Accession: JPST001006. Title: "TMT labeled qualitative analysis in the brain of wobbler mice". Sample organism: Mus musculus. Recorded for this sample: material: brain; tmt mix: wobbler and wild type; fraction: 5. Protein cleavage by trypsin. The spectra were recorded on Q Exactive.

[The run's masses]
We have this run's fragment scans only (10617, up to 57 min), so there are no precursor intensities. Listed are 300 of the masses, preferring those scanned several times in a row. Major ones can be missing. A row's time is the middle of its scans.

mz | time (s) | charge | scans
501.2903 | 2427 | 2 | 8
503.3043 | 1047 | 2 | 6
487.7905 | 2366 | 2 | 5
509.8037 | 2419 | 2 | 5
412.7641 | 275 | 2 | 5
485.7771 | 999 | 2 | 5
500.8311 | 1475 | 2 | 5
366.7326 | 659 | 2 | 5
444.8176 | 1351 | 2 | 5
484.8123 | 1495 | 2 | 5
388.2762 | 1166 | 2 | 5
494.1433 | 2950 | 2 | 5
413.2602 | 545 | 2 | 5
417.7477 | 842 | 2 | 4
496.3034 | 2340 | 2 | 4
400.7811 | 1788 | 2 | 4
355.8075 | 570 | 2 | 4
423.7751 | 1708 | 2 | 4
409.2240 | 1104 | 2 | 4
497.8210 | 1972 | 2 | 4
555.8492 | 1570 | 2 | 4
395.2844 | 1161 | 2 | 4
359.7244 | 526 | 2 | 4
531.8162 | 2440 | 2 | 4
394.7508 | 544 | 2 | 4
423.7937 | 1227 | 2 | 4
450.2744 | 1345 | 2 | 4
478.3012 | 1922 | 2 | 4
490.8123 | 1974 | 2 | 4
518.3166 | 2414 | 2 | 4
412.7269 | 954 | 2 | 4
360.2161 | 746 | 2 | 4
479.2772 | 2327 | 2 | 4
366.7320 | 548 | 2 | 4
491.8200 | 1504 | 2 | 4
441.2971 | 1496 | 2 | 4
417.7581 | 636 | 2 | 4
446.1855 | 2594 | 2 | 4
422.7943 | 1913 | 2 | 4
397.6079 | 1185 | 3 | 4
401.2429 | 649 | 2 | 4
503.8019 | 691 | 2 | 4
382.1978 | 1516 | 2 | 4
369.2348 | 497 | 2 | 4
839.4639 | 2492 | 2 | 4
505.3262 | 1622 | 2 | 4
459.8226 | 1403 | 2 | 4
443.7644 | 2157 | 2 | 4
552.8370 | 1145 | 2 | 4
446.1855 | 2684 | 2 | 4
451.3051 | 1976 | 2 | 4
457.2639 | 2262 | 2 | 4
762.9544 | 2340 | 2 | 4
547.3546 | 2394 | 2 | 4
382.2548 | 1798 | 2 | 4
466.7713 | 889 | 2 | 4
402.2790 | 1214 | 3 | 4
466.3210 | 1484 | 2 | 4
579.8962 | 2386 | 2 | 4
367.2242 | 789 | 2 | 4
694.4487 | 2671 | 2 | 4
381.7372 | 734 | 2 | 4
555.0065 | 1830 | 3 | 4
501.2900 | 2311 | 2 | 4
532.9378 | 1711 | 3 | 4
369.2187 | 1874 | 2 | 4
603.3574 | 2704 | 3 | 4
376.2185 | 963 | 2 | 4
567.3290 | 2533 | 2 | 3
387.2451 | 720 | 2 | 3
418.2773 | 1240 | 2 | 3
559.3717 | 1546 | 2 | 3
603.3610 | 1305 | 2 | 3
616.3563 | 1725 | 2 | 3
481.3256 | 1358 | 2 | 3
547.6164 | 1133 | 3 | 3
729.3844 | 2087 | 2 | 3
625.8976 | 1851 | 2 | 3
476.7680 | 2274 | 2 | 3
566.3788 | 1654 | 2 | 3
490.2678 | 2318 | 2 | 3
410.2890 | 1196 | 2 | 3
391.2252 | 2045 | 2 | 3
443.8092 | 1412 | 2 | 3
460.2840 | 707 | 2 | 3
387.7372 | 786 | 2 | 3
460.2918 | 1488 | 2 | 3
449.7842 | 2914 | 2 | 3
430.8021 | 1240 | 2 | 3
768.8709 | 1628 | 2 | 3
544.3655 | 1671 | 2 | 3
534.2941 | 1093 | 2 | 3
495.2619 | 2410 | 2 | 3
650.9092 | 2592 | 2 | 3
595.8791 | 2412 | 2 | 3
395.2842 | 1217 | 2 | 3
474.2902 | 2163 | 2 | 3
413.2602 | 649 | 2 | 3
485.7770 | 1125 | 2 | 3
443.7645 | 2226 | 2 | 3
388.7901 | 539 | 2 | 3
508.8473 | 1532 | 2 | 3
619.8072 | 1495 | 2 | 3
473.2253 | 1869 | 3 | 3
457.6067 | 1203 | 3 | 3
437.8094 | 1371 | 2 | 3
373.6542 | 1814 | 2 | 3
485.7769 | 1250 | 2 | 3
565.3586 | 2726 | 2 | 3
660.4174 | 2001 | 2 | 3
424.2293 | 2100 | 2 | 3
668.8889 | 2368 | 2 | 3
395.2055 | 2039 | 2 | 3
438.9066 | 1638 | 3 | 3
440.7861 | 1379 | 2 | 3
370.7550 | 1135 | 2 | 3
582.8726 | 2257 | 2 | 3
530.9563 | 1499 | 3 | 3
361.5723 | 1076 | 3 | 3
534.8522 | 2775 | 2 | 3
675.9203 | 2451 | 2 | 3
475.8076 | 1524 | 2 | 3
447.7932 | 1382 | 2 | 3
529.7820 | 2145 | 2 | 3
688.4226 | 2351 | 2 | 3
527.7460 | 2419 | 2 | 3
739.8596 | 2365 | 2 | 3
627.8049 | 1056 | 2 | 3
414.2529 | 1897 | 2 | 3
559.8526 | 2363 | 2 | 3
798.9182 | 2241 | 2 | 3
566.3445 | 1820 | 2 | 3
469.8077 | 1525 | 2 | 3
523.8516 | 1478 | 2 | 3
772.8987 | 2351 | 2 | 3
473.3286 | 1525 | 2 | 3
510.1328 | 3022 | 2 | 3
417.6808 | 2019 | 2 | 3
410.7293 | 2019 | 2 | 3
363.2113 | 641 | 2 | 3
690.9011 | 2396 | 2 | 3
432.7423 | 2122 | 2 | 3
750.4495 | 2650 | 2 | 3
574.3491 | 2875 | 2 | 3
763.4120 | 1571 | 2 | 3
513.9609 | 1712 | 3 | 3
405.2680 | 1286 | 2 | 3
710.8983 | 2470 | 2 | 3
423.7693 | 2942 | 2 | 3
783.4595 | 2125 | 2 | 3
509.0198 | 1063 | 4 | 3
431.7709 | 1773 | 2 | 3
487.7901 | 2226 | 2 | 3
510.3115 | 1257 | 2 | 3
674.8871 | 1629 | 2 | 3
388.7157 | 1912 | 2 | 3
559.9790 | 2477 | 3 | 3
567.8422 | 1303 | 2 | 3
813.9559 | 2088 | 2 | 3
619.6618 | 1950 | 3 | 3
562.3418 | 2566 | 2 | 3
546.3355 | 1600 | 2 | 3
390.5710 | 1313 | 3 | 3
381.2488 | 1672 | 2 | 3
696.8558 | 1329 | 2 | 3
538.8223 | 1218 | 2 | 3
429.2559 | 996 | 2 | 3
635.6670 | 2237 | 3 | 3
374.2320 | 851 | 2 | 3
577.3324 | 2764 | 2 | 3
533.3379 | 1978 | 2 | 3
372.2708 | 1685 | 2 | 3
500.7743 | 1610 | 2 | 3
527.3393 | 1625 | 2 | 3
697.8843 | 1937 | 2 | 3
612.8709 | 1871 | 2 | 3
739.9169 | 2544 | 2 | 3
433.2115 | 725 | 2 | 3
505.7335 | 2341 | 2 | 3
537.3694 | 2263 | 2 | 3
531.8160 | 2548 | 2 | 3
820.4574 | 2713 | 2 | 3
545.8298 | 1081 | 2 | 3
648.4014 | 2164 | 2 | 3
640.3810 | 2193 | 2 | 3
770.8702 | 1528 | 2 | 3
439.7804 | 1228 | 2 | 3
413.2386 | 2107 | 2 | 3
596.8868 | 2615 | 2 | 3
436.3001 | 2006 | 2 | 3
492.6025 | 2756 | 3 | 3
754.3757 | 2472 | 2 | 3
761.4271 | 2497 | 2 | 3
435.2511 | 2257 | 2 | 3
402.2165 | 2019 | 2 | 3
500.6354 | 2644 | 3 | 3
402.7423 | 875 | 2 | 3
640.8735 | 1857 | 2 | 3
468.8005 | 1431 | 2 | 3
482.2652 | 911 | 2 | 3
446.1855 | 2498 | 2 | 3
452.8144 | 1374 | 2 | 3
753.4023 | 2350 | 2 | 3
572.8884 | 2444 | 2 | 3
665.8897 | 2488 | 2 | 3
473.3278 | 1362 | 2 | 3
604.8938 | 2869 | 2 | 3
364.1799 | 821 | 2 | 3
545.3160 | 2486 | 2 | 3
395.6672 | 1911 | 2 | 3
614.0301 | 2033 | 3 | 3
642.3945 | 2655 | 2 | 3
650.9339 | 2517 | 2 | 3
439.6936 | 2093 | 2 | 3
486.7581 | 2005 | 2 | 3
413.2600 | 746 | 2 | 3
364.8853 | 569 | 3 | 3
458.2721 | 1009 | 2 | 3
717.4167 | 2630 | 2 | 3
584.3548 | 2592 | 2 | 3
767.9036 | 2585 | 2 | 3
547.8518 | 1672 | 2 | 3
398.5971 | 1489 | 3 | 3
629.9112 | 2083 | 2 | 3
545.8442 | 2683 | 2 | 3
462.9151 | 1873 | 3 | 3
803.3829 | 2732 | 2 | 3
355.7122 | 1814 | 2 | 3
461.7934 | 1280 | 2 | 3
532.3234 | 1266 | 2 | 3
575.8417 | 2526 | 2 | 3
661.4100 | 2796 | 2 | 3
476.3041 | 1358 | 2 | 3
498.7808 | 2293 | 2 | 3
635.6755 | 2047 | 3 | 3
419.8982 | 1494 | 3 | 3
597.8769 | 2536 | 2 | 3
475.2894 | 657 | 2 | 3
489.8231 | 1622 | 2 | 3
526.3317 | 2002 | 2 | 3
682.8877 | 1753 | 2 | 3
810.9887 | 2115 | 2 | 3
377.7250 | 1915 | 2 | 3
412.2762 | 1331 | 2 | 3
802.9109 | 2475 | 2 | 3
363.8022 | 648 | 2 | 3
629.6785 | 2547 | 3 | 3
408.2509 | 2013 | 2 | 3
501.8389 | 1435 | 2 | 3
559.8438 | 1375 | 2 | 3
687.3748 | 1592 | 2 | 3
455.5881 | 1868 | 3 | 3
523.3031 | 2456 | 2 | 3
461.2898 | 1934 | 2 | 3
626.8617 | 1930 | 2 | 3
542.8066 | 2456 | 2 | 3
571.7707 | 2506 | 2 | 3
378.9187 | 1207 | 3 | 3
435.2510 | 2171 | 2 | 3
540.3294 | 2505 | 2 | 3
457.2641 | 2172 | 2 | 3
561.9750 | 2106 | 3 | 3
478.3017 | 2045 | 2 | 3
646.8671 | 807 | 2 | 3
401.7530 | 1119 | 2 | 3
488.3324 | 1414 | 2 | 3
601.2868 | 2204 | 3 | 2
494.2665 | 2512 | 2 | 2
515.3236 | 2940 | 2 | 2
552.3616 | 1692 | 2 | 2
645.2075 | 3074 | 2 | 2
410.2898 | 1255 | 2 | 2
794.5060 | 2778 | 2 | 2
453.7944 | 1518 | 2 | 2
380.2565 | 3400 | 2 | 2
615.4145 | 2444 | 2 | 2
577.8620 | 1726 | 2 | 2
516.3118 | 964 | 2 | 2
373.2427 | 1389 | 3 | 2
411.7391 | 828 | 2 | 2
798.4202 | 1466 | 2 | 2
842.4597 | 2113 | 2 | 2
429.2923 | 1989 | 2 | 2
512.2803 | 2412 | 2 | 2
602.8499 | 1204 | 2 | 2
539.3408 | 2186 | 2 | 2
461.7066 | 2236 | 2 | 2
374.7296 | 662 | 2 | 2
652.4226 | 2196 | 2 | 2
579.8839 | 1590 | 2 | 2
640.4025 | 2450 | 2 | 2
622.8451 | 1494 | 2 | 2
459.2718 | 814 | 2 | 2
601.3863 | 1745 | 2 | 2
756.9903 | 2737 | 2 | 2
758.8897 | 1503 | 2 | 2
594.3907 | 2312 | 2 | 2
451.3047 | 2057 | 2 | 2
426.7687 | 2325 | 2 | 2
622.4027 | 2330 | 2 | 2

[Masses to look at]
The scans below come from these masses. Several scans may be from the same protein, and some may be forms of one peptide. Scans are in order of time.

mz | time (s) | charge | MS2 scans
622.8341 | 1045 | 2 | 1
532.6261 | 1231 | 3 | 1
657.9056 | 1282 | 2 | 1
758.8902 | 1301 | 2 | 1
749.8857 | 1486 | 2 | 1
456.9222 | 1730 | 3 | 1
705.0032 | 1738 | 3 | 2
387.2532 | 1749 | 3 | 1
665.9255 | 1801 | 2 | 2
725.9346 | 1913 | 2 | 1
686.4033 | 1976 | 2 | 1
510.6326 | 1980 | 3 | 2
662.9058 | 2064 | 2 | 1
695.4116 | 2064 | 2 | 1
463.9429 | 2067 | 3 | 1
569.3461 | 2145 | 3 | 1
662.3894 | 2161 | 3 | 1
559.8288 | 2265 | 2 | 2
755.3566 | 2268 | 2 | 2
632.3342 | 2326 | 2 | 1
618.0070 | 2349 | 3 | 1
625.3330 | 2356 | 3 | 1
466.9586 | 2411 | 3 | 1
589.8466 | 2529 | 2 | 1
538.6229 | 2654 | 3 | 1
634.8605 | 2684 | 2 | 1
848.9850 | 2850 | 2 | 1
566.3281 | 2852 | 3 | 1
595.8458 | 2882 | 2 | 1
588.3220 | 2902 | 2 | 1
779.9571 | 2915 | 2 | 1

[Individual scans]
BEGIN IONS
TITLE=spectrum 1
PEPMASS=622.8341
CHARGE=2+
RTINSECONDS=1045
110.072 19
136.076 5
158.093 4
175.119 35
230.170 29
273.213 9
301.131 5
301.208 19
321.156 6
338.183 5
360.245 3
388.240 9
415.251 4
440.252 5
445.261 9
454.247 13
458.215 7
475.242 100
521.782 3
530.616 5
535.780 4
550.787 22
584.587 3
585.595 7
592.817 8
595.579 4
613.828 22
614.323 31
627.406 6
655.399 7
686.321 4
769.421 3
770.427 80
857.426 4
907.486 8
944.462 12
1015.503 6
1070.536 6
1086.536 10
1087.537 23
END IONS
Plausible peptides:
1) (+229.16)-ASGPIDHYR (high, 99%)
Labelled peaks:
110.072 → immonium H
136.076 → immonium Y
158.093 → y1-NH3+
175.119 → y1+
230.170 → tag ion
273.213 → a1+
301.131 → HY internal
301.208 → b1+
321.156 → y2-NH3+
338.183 → y2+
360.245 → a2+
388.240 → b2+
445.261 → b3+
454.247 → b7++
458.215 → y3-NH3+
475.242 → y3+
535.780 → b8++
613.828 → p-H2O++
614.323 → p-NH3++
627.406 → a5+
655.399 → b5+
686.321 → y5-NH3+
770.427 → b6+
857.426 → y7+
907.486 → b7+
944.462 → y8+

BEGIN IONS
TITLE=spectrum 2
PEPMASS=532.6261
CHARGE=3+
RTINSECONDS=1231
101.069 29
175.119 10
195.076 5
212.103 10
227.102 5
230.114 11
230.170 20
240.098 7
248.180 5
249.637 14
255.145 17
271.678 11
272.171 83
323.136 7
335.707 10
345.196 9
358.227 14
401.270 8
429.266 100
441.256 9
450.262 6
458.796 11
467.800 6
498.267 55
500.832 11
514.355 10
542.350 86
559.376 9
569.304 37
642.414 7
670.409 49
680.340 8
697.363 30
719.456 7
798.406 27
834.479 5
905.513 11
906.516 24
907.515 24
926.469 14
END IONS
Plausible peptides:
1) (+229.16)-GAALQQTQAPEPR (high, 99%)
Labelled peaks:
101.069 → immonium Q
175.119 → y1+
212.103 → QT-H2O internal
227.102 → PE internal
230.114 → QT internal
230.170 → tag ion
249.637 → y4++
255.145 → y2-NH3+
272.171 → y2+
358.227 → b2+
401.270 → a3+
429.266 → b3+
498.267 → y4+
514.355 → a4+
542.350 → b4+
569.304 → y5+
642.414 → a5+
670.409 → b5+
680.340 → y6-NH3+
697.363 → y6+
798.406 → y7+
926.469 → y8+

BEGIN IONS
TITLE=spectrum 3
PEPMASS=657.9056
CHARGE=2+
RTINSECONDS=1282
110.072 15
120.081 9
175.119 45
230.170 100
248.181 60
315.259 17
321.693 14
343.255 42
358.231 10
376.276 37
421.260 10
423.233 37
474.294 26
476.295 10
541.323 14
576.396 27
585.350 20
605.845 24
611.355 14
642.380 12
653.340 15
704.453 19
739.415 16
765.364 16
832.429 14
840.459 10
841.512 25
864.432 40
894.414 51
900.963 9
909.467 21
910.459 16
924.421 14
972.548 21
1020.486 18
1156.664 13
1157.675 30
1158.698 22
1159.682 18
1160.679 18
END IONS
Plausible peptides:
1) (+229.16)-IMHQTVK(+229.16) (high, 99%)
Labelled peaks:
110.072 → immonium H
230.170 → tag ion
315.259 → a1+
343.255 → b1+
376.276 → y1+
421.260 → y5++
474.294 → b2+
576.396 → y3+
611.355 → b3+
704.453 → y4+
739.415 → b4+
840.459 → b5+
841.512 → y5+
972.548 → y6+

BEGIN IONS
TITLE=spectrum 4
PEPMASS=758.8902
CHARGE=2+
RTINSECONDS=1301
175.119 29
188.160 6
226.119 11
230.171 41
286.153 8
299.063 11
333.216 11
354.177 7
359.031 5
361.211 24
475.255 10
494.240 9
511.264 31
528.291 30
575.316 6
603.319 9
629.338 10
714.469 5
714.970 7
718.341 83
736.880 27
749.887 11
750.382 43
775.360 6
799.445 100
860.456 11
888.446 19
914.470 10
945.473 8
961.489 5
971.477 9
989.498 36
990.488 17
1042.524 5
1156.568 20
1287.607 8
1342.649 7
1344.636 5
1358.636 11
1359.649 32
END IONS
Plausible peptides:
1) (+229.16)-MNQDGLTPQQR (high, 99%)
Labelled peaks:
175.119 → y1+
226.119 → PQ internal
230.171 → tag ion
286.153 → y2-NH3+
333.216 → a1+
354.177 → PQQ internal
361.211 → b1+
475.255 → b2+
511.264 → y4-NH3+
528.291 → y4+
575.316 → a3+
603.319 → b3+
629.338 → y5+
718.341 → b4+
749.887 → p-H2O++
750.382 → p-NH3++
775.360 → b5+
799.445 → y7+
860.456 → a6+
888.446 → b6+
914.470 → y8+
971.477 → b7-H2O+
989.498 → b7+
1042.524 → y9+
1156.568 → y10+

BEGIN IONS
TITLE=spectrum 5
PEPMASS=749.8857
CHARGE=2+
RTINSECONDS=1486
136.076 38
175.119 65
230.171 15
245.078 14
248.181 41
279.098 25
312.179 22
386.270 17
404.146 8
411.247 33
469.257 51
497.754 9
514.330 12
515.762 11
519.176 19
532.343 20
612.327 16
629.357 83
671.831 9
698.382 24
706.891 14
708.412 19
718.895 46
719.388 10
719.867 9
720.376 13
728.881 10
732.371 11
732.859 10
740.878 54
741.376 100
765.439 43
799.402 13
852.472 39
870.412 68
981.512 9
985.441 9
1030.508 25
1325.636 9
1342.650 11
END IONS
Plausible peptides:
1) (+229.16)-RQN(+0.98)GQTDFFR (high, 98%)
Labelled peaks:
175.119 → y1+
230.171 → tag ion
386.270 → b1+
469.257 → y3+
514.330 → b2+
515.762 → b7++
612.327 → b3-NH3+
629.357 → b3+
740.878 → p-H2O++
741.376 → p-NH3++
870.412 → y7+
985.441 → y8+
1030.508 → b7+

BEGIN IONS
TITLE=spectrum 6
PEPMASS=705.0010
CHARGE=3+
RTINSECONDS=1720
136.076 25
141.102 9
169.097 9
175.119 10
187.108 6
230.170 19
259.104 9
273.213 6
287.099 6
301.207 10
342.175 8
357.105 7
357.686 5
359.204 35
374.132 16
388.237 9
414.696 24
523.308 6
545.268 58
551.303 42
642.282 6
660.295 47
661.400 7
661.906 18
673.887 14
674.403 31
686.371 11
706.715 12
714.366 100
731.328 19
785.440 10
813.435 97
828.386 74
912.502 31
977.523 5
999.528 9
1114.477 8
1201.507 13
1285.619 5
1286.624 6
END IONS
Plausible peptides:
1) (+229.16)-ASYYVVSGNDPAN(+0.98)GEPSR (high, 99%)
Labelled peaks:
136.076 → immonium Y
141.102 → PA-CO internal
169.097 → PA internal
175.119 → y1+
187.108 → VS internal
230.170 → tag ion
259.104 → SGN internal
273.213 → a1+
287.099 → GND internal
301.207 → b1+
342.175 → y3-NH3+
359.204 → y3+
374.132 → SGND internal
388.237 → b2+
414.696 → y8++
523.308 → a3+
545.268 → y5+
551.303 → b3+
642.282 → y6-H2O+
660.295 → y6+
686.371 → a4+
714.366 → b4+
731.328 → y7+
785.440 → a5+
813.435 → b5+
828.386 → y8+
912.502 → b6+
999.528 → b7+
1114.477 → y11+
1201.507 → y12+
1285.619 → b10+
1286.624 → b10+ iso1

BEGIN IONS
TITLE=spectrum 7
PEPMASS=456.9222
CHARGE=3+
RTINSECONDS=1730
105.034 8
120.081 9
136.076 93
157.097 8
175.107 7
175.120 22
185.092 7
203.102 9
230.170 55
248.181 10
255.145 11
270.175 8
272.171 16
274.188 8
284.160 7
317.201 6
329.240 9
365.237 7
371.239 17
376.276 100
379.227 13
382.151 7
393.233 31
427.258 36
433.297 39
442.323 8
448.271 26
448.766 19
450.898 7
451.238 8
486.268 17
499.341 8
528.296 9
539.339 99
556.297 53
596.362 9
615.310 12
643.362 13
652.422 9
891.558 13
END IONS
Plausible peptides:
1) TTVGVDGSLYK(+229.16) (medium, 65%)
Labelled peaks:
136.076 → immonium Y
175.107 → a2+
185.092 → b2-H2O+
203.102 → b2+
230.170 → tag ion
270.175 → y2++
284.160 → b3-H2O+
376.276 → y1+
539.339 → y2+
652.422 → y3+

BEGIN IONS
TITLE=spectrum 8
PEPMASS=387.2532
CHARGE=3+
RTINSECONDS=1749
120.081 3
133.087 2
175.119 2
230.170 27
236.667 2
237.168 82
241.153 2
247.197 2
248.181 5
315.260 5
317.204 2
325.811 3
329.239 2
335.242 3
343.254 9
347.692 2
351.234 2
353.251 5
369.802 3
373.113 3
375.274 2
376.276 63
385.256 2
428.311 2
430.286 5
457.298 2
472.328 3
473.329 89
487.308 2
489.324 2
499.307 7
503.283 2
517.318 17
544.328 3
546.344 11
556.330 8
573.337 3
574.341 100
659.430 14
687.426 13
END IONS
Plausible peptides: unidentified

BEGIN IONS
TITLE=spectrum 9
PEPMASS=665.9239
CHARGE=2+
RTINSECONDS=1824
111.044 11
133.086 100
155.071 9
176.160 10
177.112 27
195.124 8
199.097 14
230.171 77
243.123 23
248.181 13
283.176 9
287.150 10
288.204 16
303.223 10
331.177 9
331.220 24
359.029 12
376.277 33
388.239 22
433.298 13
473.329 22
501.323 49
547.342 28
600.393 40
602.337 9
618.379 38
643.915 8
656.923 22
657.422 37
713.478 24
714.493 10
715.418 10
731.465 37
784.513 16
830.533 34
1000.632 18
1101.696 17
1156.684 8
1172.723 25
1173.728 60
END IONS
Plausible peptides:
1) (+229.16)-TGIVLANGK(+229.16) (high, 99%)
Labelled peaks:
230.171 → tag ion
303.223 → a1+
331.220 → b1+
376.277 → y1+
388.239 → b2+
433.298 → y2+
473.329 → a3+
501.323 → b3+
547.342 → y3+
600.393 → b4+
618.379 → y4+
656.923 → p-H2O++
657.422 → p-NH3++
713.478 → b5+
731.465 → y5+
784.513 → b6+
830.533 → y6+
1000.632 → y8+

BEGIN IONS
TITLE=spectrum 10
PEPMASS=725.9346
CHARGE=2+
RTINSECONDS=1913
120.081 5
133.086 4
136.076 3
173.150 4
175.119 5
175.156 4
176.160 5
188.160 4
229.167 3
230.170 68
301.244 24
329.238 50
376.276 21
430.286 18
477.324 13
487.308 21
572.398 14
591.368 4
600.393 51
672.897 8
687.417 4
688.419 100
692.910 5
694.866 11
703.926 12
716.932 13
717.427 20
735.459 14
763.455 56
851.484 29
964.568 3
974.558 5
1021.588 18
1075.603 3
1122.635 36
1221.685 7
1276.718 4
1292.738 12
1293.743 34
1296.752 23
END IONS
Plausible peptides:
1) (+229.16)-VTGLYPNTK(+229.16) (high, 99%)
Labelled peaks:
136.076 → immonium Y
230.170 → tag ion
301.244 → a1+
329.238 → b1+
376.276 → y1+
430.286 → b2+
477.324 → y2+
487.308 → b3+
572.398 → a4+
591.368 → y3+
600.393 → b4+
688.419 → y4+
716.932 → p-H2O++
717.427 → p-NH3++
735.459 → a5+
763.455 → b5+
851.484 → y5+
964.568 → y6+
974.558 → b7+
1021.588 → y7+
1075.603 → b8+
1122.635 → y8+

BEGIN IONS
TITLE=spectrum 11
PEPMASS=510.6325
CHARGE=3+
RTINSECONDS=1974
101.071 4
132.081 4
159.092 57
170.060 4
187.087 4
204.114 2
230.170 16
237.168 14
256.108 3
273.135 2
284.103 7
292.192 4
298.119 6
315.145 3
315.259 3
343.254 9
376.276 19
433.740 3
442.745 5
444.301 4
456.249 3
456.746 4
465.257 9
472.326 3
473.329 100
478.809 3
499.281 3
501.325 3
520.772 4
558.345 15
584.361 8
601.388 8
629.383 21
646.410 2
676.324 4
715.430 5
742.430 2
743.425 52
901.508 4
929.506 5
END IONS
Plausible peptides:
1) (+229.16)-LTGGANWQPK(+229.16) (high, 99%)
Labelled peaks:
101.071 → immonium Q
159.092 → immonium W
230.170 → tag ion
237.168 → y2++
315.145 → WQ internal
315.259 → a1+
343.254 → b1+
376.276 → y1+
442.745 → y5-NH3++
444.301 → b2+
473.329 → y2+
501.325 → b3+
558.345 → b4+
584.361 → y3-NH3+
601.388 → y3+
629.383 → b5+
715.430 → a6+
743.425 → b6+
901.508 → y5+
929.506 → b7+

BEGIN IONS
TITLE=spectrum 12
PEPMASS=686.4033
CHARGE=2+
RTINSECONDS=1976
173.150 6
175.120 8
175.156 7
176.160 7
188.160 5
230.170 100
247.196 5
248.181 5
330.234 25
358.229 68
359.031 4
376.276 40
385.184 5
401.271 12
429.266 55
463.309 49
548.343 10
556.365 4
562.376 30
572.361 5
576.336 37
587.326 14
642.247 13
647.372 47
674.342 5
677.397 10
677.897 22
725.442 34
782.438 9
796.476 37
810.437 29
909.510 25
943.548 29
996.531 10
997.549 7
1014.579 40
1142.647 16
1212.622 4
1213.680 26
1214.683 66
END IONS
Plausible peptides:
1) (+229.16)-QAFAYVSK(+229.16) (high, 99%)
Labelled peaks:
230.170 → tag ion
330.234 → a1+
358.229 → b1+
376.276 → y1+
401.271 → a2+
429.266 → b2+
463.309 → y2+
548.343 → a3+
562.376 → y3+
576.336 → b3+
647.372 → b4+
677.397 → p-H2O++
677.897 → p-NH3++
725.442 → y4+
782.438 → a5+
796.476 → y5+
810.437 → b5+
909.510 → b6+
943.548 → y6+
996.531 → b7+
997.549 → y7-NH3+
1014.579 → y7+

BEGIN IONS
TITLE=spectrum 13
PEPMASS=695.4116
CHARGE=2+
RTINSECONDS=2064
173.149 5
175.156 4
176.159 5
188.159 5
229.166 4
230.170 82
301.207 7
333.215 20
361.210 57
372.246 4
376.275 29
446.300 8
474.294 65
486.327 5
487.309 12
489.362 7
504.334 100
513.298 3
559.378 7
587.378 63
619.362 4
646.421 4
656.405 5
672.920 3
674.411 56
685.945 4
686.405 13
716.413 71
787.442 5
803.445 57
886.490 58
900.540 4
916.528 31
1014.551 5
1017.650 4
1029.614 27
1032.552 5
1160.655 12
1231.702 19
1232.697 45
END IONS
Plausible peptides:
1) (+229.16)-MLLSPDQK(+229.16) (high, 99%)
Labelled peaks:
230.170 → tag ion
333.215 → a1+
361.210 → b1+
376.275 → y1+
446.300 → a2+
474.294 → b2+
486.327 → y2-H2O+
487.309 → y2-NH3+
504.334 → y2+
559.378 → a3+
587.378 → b3+
619.362 → y3+
656.405 → b4-H2O+
674.411 → b4+
686.405 → p-H2O++
716.413 → y4+
803.445 → y5+
886.490 → b6+
916.528 → y6+
1014.551 → b7+
1029.614 → y7+

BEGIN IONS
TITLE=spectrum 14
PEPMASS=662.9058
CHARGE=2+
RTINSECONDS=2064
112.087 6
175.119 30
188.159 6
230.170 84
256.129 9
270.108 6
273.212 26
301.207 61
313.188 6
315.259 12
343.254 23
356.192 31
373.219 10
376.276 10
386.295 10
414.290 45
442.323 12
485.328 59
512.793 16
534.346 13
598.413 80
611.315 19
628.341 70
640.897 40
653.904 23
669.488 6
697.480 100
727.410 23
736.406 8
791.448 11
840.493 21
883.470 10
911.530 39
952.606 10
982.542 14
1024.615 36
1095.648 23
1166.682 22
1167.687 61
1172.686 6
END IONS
Plausible peptides:
1) (+229.16)-ALALVPGTPTR (high, 99%)
Labelled peaks:
112.087 → immonium R-NH3
175.119 → y1+
230.170 → tag ion
256.129 → PGT internal
273.212 → a1+
301.207 → b1+
356.192 → y3-NH3+
373.219 → y3+
386.295 → a2+
414.290 → b2+
485.328 → b3+
598.413 → b4+
611.315 → y6-NH3+
628.341 → y6+
653.904 → p-H2O++
669.488 → a5+
697.480 → b5+
727.410 → y7+
840.493 → y8+
911.530 → y9+
952.606 → b8+
1024.615 → y10+

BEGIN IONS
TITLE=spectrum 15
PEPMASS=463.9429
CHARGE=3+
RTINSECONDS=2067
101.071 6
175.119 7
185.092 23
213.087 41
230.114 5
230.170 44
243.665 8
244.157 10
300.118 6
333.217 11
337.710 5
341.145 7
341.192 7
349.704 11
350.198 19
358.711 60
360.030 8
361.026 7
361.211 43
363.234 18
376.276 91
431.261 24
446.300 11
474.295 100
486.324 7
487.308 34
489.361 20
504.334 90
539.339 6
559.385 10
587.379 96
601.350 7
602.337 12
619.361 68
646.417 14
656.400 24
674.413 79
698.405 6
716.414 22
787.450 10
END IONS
The same neutral mass as scan 13, in a different charge state and at about the same time. The peaks in common include that scan's b1+, b2+, b3+, b4+, y1+, y2+, y3+ and y4+.
Plausible peptides:
1) (+229.16)-MLLSPDQK(+229.16) (high, 99%)
Labelled peaks:
101.071 → immonium Q
185.092 → SP internal
213.087 → PD internal
230.170 → tag ion
244.157 → y2-NH3++
300.118 → SPD internal
333.217 → a1+
341.145 → PDQ internal
349.704 → y4-H2O++
350.198 → y4-NH3++
358.711 → y4++
361.211 → b1+
376.276 → y1+
446.300 → a2+
474.295 → b2+
486.324 → y2-H2O+
487.308 → y2-NH3+
504.334 → y2+
559.385 → a3+
587.379 → b3+
601.350 → y3-H2O+
602.337 → y3-NH3+
619.361 → y3+
646.417 → a4+
656.400 → b4-H2O+
674.413 → b4+
698.405 → y4-H2O+
716.414 → y4+

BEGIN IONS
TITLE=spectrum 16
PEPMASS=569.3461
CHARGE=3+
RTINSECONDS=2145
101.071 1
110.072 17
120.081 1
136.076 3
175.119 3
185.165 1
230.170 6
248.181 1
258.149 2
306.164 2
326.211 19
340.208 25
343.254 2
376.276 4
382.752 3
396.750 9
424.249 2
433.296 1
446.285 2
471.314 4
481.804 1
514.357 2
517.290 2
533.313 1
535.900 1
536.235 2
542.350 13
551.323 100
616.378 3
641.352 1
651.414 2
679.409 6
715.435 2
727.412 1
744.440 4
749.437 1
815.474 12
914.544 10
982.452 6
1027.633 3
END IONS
Plausible peptides:
1) (+229.16)-LQAHLVAQTNLLR (high, 99%)
Labelled peaks:
101.071 → immonium Q
110.072 → immonium H
175.119 → y1+
230.170 → tag ion
340.208 → b4++
343.254 → b1+
396.750 → b5++
446.285 → b6++
471.314 → b2+
481.804 → b7++
514.357 → a3+
542.350 → b3+
616.378 → y5+
651.414 → a4+
679.409 → b4+
727.412 → y6-NH3+
744.440 → y6+
815.474 → y7+
914.544 → y8+
1027.633 → y9+

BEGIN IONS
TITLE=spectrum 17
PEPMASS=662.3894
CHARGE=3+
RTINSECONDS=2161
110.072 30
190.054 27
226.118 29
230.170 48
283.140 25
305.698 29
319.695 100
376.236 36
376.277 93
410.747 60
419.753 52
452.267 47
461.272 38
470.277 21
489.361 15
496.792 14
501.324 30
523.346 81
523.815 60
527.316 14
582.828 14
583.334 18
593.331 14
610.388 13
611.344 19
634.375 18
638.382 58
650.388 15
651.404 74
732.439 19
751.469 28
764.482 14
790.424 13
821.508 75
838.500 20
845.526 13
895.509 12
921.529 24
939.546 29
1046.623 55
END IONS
Plausible peptides:
1) (+229.16)-VATHLSTPQGLQFK(+229.16) (high, 99%)
Labelled peaks:
110.072 → immonium H
226.118 → PQ internal
230.170 → tag ion
283.140 → PQG internal
319.695 → b4++
376.236 → b5++
376.277 → y1+
410.747 → b6-H2O++
419.753 → b6++
461.272 → b7-H2O++
470.277 → b7++
501.324 → b3+
523.346 → y2+
523.815 → y7++
582.828 → b9++
583.334 → b9++ iso1
610.388 → a4+
611.344 → b10++
634.375 → y3-NH3+
638.382 → b4+
651.404 → y3+
751.469 → b5+
764.482 → y4+
821.508 → y5+
838.500 → b6+
921.529 → b7-H2O+
939.546 → b7+
1046.623 → y7+

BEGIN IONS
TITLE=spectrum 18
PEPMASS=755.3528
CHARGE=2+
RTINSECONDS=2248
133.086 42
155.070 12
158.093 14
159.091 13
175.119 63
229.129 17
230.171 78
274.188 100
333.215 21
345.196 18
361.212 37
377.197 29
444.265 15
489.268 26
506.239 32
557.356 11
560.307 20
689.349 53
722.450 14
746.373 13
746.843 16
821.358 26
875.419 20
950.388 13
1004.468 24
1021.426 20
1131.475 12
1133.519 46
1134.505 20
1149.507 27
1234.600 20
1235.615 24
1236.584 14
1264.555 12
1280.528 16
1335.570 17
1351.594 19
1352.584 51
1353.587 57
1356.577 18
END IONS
Plausible peptides:
1) (+229.16)-MQAEWEEMAR (high, 99%)
Labelled peaks:
158.093 → y1-NH3+
159.091 → immonium W
175.119 → y1+
229.129 → y2-NH3+
230.171 → tag ion
333.215 → a1+
361.212 → b1+
377.197 → y3+
489.268 → b2+
506.239 → y4+
560.307 → b3+
689.349 → b4+
746.843 → p-NH3++
821.358 → y6+
875.419 → b5+
950.388 → y7+
1004.468 → b6+
1021.426 → y8+
1131.475 → y9-H2O+
1133.519 → b7+
1149.507 → y9+
1264.555 → b8+
1335.570 → b9+

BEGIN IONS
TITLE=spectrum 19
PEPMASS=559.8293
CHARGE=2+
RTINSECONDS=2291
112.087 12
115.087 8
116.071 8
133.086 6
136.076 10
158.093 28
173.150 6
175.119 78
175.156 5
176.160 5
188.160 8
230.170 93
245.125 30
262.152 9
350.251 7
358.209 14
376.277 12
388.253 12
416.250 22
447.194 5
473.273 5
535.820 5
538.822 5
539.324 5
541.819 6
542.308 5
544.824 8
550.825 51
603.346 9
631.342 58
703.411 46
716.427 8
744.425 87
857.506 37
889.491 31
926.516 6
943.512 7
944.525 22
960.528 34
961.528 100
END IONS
Plausible peptides:
1) (+229.16)-WGSALLSR (high, 98%)
Labelled peaks:
112.087 → immonium R-NH3
158.093 → y1-NH3+
175.119 → y1+
230.170 → tag ion
245.125 → y2-NH3+
262.152 → y2+
358.209 → y3-NH3+
388.253 → a1+
416.250 → b1+
473.273 → b2+
550.825 → p-H2O++
603.346 → a4+
631.342 → b4+
703.411 → y7+
716.427 → a5+
744.425 → b5+
857.506 → b6+

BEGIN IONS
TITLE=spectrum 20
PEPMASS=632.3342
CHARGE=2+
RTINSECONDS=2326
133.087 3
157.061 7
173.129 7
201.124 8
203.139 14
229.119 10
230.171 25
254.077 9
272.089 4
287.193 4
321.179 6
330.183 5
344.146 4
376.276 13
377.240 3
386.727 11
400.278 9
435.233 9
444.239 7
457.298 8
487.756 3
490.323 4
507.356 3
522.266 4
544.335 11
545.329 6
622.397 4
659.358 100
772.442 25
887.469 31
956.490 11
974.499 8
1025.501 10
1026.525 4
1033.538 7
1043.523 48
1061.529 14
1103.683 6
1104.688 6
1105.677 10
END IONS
Plausible peptides:
1) (+229.16)-GLGSDLDSSLA (high, 99%)
Labelled peaks:
173.129 → SL-CO internal
201.124 → SL internal
203.139 → y2+
229.119 → DL internal
230.171 → tag ion
287.193 → b1+
344.146 → DLD internal
400.278 → b2+
457.298 → b3+
544.335 → b4+
659.358 → b5+
772.442 → b6+
887.469 → b7+
956.490 → b8-H2O+
974.499 → b8+
1033.538 → a9+
1043.523 → b9-H2O+
1061.529 → b9+

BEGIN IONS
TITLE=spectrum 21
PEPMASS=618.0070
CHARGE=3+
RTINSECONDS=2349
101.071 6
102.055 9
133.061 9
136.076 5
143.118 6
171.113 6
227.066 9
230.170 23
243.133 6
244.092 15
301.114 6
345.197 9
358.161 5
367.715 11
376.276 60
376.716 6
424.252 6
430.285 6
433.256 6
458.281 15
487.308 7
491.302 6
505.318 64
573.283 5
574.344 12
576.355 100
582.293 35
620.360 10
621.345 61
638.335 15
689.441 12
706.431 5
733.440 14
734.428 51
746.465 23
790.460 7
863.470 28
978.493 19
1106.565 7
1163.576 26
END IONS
Plausible peptides:
1) (+229.16)-DLYLEDQGLAEK(+229.16) (high, 99%)
Labelled peaks:
101.071 → immonium Q
102.055 → immonium E
136.076 → immonium Y
143.118 → GL-CO internal
171.113 → GL internal
230.170 → tag ion
243.133 → LE internal
244.092 → DQ internal
301.114 → DQG internal
345.197 → b1+
358.161 → LED internal
376.276 → y1+
430.285 → a2+
458.281 → b2+
487.308 → y2-H2O+
505.318 → y2+
576.355 → y3+
621.345 → b3+
689.441 → y4+
706.431 → a4+
734.428 → b4+
746.465 → y5+
863.470 → b5+
978.493 → b6+
1106.565 → b7+
1163.576 → b8+

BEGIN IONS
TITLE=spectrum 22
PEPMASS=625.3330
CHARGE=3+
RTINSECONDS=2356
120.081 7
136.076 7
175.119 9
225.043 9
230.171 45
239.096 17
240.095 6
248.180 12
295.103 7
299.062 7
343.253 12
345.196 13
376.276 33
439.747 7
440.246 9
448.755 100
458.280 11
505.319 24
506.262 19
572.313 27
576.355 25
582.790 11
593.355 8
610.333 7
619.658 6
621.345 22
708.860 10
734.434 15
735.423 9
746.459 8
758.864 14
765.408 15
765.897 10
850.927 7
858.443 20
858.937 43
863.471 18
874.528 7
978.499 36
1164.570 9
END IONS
Relative to scan 21, the neutral mass is about 21.98 Da heavier. Recurring here: scan 21's b2+, b3+, b4+, b5+, y1+, y2+, y3+ and y5+.
Plausible peptides:
1) (+229.16)-DLYLEDQGLAEK(+229.16) with a sodium ion in place of a proton (+21.982 Da); the site is not settled (fairly high, 90%)
Labelled peaks:
136.076 → immonium Y
230.171 → tag ion
345.196 → b1+
376.276 → y1+
458.280 → b2+
505.319 → y2+
506.262 → y7++
576.355 → y3+
593.355 → a3+
619.658 → p-NH3+++
621.345 → b3+
708.860 → y10++
734.434 → b4+
746.459 → y5+
765.408 → y11++
863.471 → b5+
874.528 → y6+

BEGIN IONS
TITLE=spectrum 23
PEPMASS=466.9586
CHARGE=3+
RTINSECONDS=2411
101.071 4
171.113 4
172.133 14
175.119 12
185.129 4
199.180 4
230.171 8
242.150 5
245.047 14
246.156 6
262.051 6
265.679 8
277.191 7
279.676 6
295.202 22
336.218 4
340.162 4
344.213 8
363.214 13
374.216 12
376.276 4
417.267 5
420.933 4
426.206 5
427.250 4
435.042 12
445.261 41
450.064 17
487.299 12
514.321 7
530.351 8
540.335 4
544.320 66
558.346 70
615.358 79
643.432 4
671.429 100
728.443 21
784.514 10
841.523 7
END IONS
Plausible peptides:
1) (+229.16)-NTLLIAGLQAR (high, 99%)
Labelled peaks:
101.071 → immonium Q
171.113 → GL internal
175.119 → y1+
185.129 → IA internal
230.171 → tag ion
242.150 → LQ internal
246.156 → y2+
344.213 → b1+
374.216 → y3+
417.267 → a2+
427.250 → b2-H2O+
445.261 → b2+
487.299 → y4+
530.351 → a3+
540.335 → b3-H2O+
544.320 → y5+
558.346 → b3+
615.358 → y6+
643.432 → a4+
671.429 → b4+
728.443 → y7+
784.514 → b5+
841.523 → y8+

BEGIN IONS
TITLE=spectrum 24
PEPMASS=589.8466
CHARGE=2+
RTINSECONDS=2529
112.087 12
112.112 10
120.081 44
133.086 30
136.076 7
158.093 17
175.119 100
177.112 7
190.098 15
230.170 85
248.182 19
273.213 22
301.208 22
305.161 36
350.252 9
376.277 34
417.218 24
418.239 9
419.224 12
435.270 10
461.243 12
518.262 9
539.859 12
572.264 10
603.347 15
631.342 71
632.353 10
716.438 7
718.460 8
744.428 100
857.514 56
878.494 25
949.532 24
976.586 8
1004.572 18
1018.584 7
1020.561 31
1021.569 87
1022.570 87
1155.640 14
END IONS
Plausible peptides:
1) (+229.16)-AC(+57.02)GLIIFR (high, 99%)
Labelled peaks:
112.087 → immonium R-NH3
120.081 → immonium F
158.093 → y1-NH3+
175.119 → y1+
230.170 → tag ion
273.213 → a1+
301.208 → b1+
305.161 → y2-NH3+
418.239 → y3-NH3+
435.270 → y3+
461.243 → b2+
518.262 → b3+
603.347 → a4+
631.342 → b4+
716.438 → a5+
718.460 → y6+
744.428 → b5+
857.514 → b6+
878.494 → y7+
976.586 → a7+
1004.572 → b7+

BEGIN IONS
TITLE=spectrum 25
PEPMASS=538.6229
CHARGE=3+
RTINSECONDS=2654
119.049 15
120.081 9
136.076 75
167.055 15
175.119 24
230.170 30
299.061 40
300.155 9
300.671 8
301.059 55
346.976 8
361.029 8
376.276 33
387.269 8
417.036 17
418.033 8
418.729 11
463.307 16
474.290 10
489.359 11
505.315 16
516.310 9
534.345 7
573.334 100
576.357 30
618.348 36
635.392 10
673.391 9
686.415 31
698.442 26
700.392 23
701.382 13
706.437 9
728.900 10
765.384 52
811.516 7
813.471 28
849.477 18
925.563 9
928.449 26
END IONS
Plausible peptides:
1) (+229.16)-MISGM(+15.99)YLGEIVR (high, 98%)
Labelled peaks:
136.076 → immonium Y
175.119 → y1+
230.170 → tag ion
300.155 → LGE internal
387.269 → y3+
474.290 → b2+
516.310 → y4+
573.334 → y5+
618.348 → b4+
686.415 → y6+
701.382 → b5-CH4SO+
765.384 → b5+
849.477 → y7+
928.449 → b6+

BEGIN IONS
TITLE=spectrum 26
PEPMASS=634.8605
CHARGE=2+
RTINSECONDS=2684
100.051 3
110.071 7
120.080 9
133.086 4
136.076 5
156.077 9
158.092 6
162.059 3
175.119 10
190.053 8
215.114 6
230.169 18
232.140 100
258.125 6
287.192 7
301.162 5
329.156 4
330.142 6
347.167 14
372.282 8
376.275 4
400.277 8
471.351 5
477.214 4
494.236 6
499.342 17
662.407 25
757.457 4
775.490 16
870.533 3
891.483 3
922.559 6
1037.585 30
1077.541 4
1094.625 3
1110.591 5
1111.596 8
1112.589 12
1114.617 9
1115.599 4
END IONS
Plausible peptides:
1) (+229.16)-GLVYIFN(+0.98)GR (high, 99%)
Labelled peaks:
120.080 → immonium F
136.076 → immonium Y
158.092 → y1-NH3+
175.119 → y1+
215.114 → y2-NH3+
230.169 → tag ion
232.140 → y2+
287.192 → b1+
329.156 → y3-H2O+
330.142 → y3-NH3+
347.167 → y3+
372.282 → a2+
400.277 → b2+
471.351 → a3+
477.214 → y4-NH3+
494.236 → y4+
499.342 → b3+
662.407 → b4+
775.490 → b5+
922.559 → b6+
1037.585 → b7+

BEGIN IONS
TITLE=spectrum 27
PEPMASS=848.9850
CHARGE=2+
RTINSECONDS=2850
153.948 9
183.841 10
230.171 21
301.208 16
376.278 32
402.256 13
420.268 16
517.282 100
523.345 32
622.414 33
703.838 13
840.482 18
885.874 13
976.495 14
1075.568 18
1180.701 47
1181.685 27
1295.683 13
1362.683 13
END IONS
Plausible peptides:
1) (+229.16)-ATN(+0.98)SSWVVVFK(+229.16) (high, 98%)
Labelled peaks:
230.171 → tag ion
301.208 → b1+
376.278 → y1+
402.256 → b2+
517.282 → b3+
523.345 → y2+
622.414 → y3+
840.482 → p-NH3++
976.495 → b7+
1075.568 → b8+
1180.701 → y8+

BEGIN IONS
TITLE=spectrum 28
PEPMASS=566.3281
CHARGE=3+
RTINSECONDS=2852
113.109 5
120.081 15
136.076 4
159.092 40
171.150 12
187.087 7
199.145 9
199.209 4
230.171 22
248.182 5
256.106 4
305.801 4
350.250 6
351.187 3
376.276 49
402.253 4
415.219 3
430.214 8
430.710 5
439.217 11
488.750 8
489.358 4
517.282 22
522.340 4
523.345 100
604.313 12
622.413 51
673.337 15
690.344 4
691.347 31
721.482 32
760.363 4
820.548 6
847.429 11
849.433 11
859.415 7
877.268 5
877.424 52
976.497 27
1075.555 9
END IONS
Same neutral mass as scan 27, in a different charge state and at about the same time. The peaks in common include scan 27's b2+, b3+, b7+, b8+, y1+, y2+ and y3+.
Plausible peptides:
1) (+229.16)-ATN(+0.98)SSWVVVFK(+229.16) (high, 99%)
Labelled peaks:
120.081 → immonium F
159.092 → immonium W
171.150 → VV-CO internal
199.145 → VV internal
230.171 → tag ion
376.276 → y1+
402.253 → b2+
517.282 → b3+
523.345 → y2+
604.313 → b4+
622.413 → y3+
673.337 → b5-H2O+
691.347 → b5+
721.482 → y4+
820.548 → y5+
849.433 → a6+
859.415 → b6-H2O+
877.424 → b6+
976.497 → b7+
1075.555 → b8+

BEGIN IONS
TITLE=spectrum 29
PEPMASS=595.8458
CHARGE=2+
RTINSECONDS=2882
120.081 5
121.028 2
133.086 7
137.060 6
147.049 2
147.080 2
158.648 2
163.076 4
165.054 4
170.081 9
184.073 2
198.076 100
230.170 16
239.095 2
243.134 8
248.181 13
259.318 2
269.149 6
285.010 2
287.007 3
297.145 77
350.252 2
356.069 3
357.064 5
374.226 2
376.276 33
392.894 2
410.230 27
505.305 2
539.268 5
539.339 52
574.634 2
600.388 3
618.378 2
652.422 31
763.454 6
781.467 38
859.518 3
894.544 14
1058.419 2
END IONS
Plausible peptides: unidentified

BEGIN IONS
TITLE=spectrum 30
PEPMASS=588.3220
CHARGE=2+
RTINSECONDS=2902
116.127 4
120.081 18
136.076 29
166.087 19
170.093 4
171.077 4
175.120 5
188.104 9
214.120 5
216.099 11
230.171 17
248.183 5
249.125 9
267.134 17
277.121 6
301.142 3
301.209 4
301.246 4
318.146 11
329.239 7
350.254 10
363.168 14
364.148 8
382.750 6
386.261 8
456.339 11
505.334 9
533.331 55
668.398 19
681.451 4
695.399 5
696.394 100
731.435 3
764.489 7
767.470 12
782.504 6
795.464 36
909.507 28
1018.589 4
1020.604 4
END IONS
Plausible peptides:
1) (+229.16)-VGFYVNTF (high, 99%)
Labelled peaks:
120.081 → immonium F
136.076 → immonium Y
166.087 → y1+
188.104 → NT-CO internal
214.120 → VN internal
216.099 → NT internal
230.171 → tag ion
249.125 → y2-H2O+
267.134 → y2+
301.246 → a1+
329.239 → b1+
363.168 → y3-H2O+
364.148 → y3-NH3+
386.261 → b2+
505.334 → a3+
533.331 → b3+
668.398 → a4+
696.394 → b4+
767.470 → a5+
795.464 → b5+
909.507 → b6+

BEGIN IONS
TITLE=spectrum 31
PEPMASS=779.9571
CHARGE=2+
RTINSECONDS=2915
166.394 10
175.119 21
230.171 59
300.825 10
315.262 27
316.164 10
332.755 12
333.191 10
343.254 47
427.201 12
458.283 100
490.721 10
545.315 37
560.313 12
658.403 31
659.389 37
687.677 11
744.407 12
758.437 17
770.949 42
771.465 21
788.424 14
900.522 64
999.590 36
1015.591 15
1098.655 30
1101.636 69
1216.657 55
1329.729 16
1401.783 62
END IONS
Plausible peptides:
1) (+229.16)-IDSILEVVQTGR (high, 99%)
Labelled peaks:
175.119 → y1+
230.171 → tag ion
315.262 → a1+
316.164 → y3-NH3+
333.191 → y3+
343.254 → b1+
458.283 → b2+
545.315 → b3+
560.313 → y5+
658.403 → b4+
659.389 → y6+
770.949 → p-H2O++
788.424 → y7+
900.522 → b6+
999.590 → b7+
1098.655 → b8+
1101.636 → y10+
1216.657 → y11+

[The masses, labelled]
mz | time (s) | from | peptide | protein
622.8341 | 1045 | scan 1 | (+229.16)-ASGPIDHYR | Tnr
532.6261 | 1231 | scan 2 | (+229.16)-GAALQQTQAPEPR | Map1a
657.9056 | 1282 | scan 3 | (+229.16)-IMHQTVK(+229.16) | Hk1
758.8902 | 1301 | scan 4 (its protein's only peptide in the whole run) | (+229.16)-MNQDGLTPQQR | Hpcal4 (rests on one peptide)
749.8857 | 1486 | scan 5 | (+229.16)-RQN(+0.98)GQTDFFR | Tnr
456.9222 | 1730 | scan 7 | TTVGVDGSLYK(+229.16) (uncertain) | Hk1, if the peptide is right
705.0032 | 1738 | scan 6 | (+229.16)-ASYYVVSGNDPAN(+0.98)GEPSR | Map1a
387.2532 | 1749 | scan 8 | unassigned | -
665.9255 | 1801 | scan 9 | (+229.16)-TGIVLANGK(+229.16) | Map1a
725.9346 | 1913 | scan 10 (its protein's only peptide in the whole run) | (+229.16)-VTGLYPNTK(+229.16) | Cntn2 (rests on one peptide)
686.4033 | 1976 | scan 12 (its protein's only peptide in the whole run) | (+229.16)-QAFAYVSK(+229.16) | Maip1 (rests on one peptide)
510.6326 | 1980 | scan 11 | (+229.16)-LTGGANWQPK(+229.16) | Snap91
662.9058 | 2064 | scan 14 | (+229.16)-ALALVPGTPTR | Map1a
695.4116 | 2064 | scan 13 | (+229.16)-MLLSPDQK(+229.16) | Hepacam
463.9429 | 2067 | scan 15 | (+229.16)-MLLSPDQK(+229.16) | Hepacam
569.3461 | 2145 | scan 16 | (+229.16)-LQAHLVAQTNLLR | Bin1
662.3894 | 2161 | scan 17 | (+229.16)-VATHLSTPQGLQFK(+229.16) | Tnr
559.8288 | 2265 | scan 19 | (+229.16)-WGSALLSR | Pex5l
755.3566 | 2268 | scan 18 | (+229.16)-MQAEWEEMAR | Pex5l
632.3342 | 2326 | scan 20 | (+229.16)-GLGSDLDSSLA | Snap91
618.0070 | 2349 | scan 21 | (+229.16)-DLYLEDQGLAEK(+229.16) | Map1a
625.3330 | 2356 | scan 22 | (+229.16)-DLYLEDQGLAEK(+229.16) + a sodium ion in place of a proton (+21.982 Da) (site open) | Map1a
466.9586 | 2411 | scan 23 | (+229.16)-NTLLIAGLQAR | Ddost
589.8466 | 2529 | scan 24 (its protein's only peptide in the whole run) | (+229.16)-AC(+57.02)GLIIFR | Nudt2 (rests on one peptide)
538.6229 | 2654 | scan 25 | (+229.16)-MISGM(+15.99)YLGEIVR | Hk1 (or a close relative)
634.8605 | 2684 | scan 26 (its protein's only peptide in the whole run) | (+229.16)-GLVYIFN(+0.98)GR | Itgav (rests on one peptide)
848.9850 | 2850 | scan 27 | (+229.16)-ATN(+0.98)SSWVVVFK(+229.16) | Snap91
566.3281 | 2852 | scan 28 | (+229.16)-ATN(+0.98)SSWVVVFK(+229.16) | Snap91
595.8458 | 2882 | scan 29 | unassigned | -
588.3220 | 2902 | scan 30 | (+229.16)-VGFYVNTF | Bin1 (or a close relative)
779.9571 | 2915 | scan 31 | (+229.16)-IDSILEVVQTGR | Pals2

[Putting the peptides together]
- Scans 1, 5 and 17: 3 peptides of Tenascin-R (Tnr, Q8BYI9). These scans cover residues 411-424, 709-717 and 1183-1192 of its 1358 residues.
- Scans 2, 6, 9, 14, 21 and 22: 5 peptides of Microtubule-associated protein 1A (Map1a, Q9QYR6). These scans cover residues 227-235, 1419-1430, 1438-1450, 2175-2185 and 2690-2707 of its 2776 residues.
- Scans 3 and 25: 2 peptides of Hexokinase-1 (Hk1, P17710). These scans cover residues 800-811 and 930-936 of its 974 residues. 1 of the peptides could also come from a close relative. Scan 7 may belong here too.
- Scans 11, 20, 27 and 28: 3 peptides of Clathrin coat assembly protein AP180 (Snap91, Q61548). These scans cover residues 67-77, 750-760 and 787-796 of its 901 residues.
- Scans 16 and 30: 2 peptides of Myc box-dependent-interacting protein 1 (Bin1, O08539). These scans cover residues 190-202 and 235-242 of its 588 residues. 1 of the peptides could also come from a close relative.
- Scans 18 and 19: 2 peptides of PEX5-related protein (Pex5l, Q8C437). These scans cover residues 192-199 and 224-233 of its 567 residues.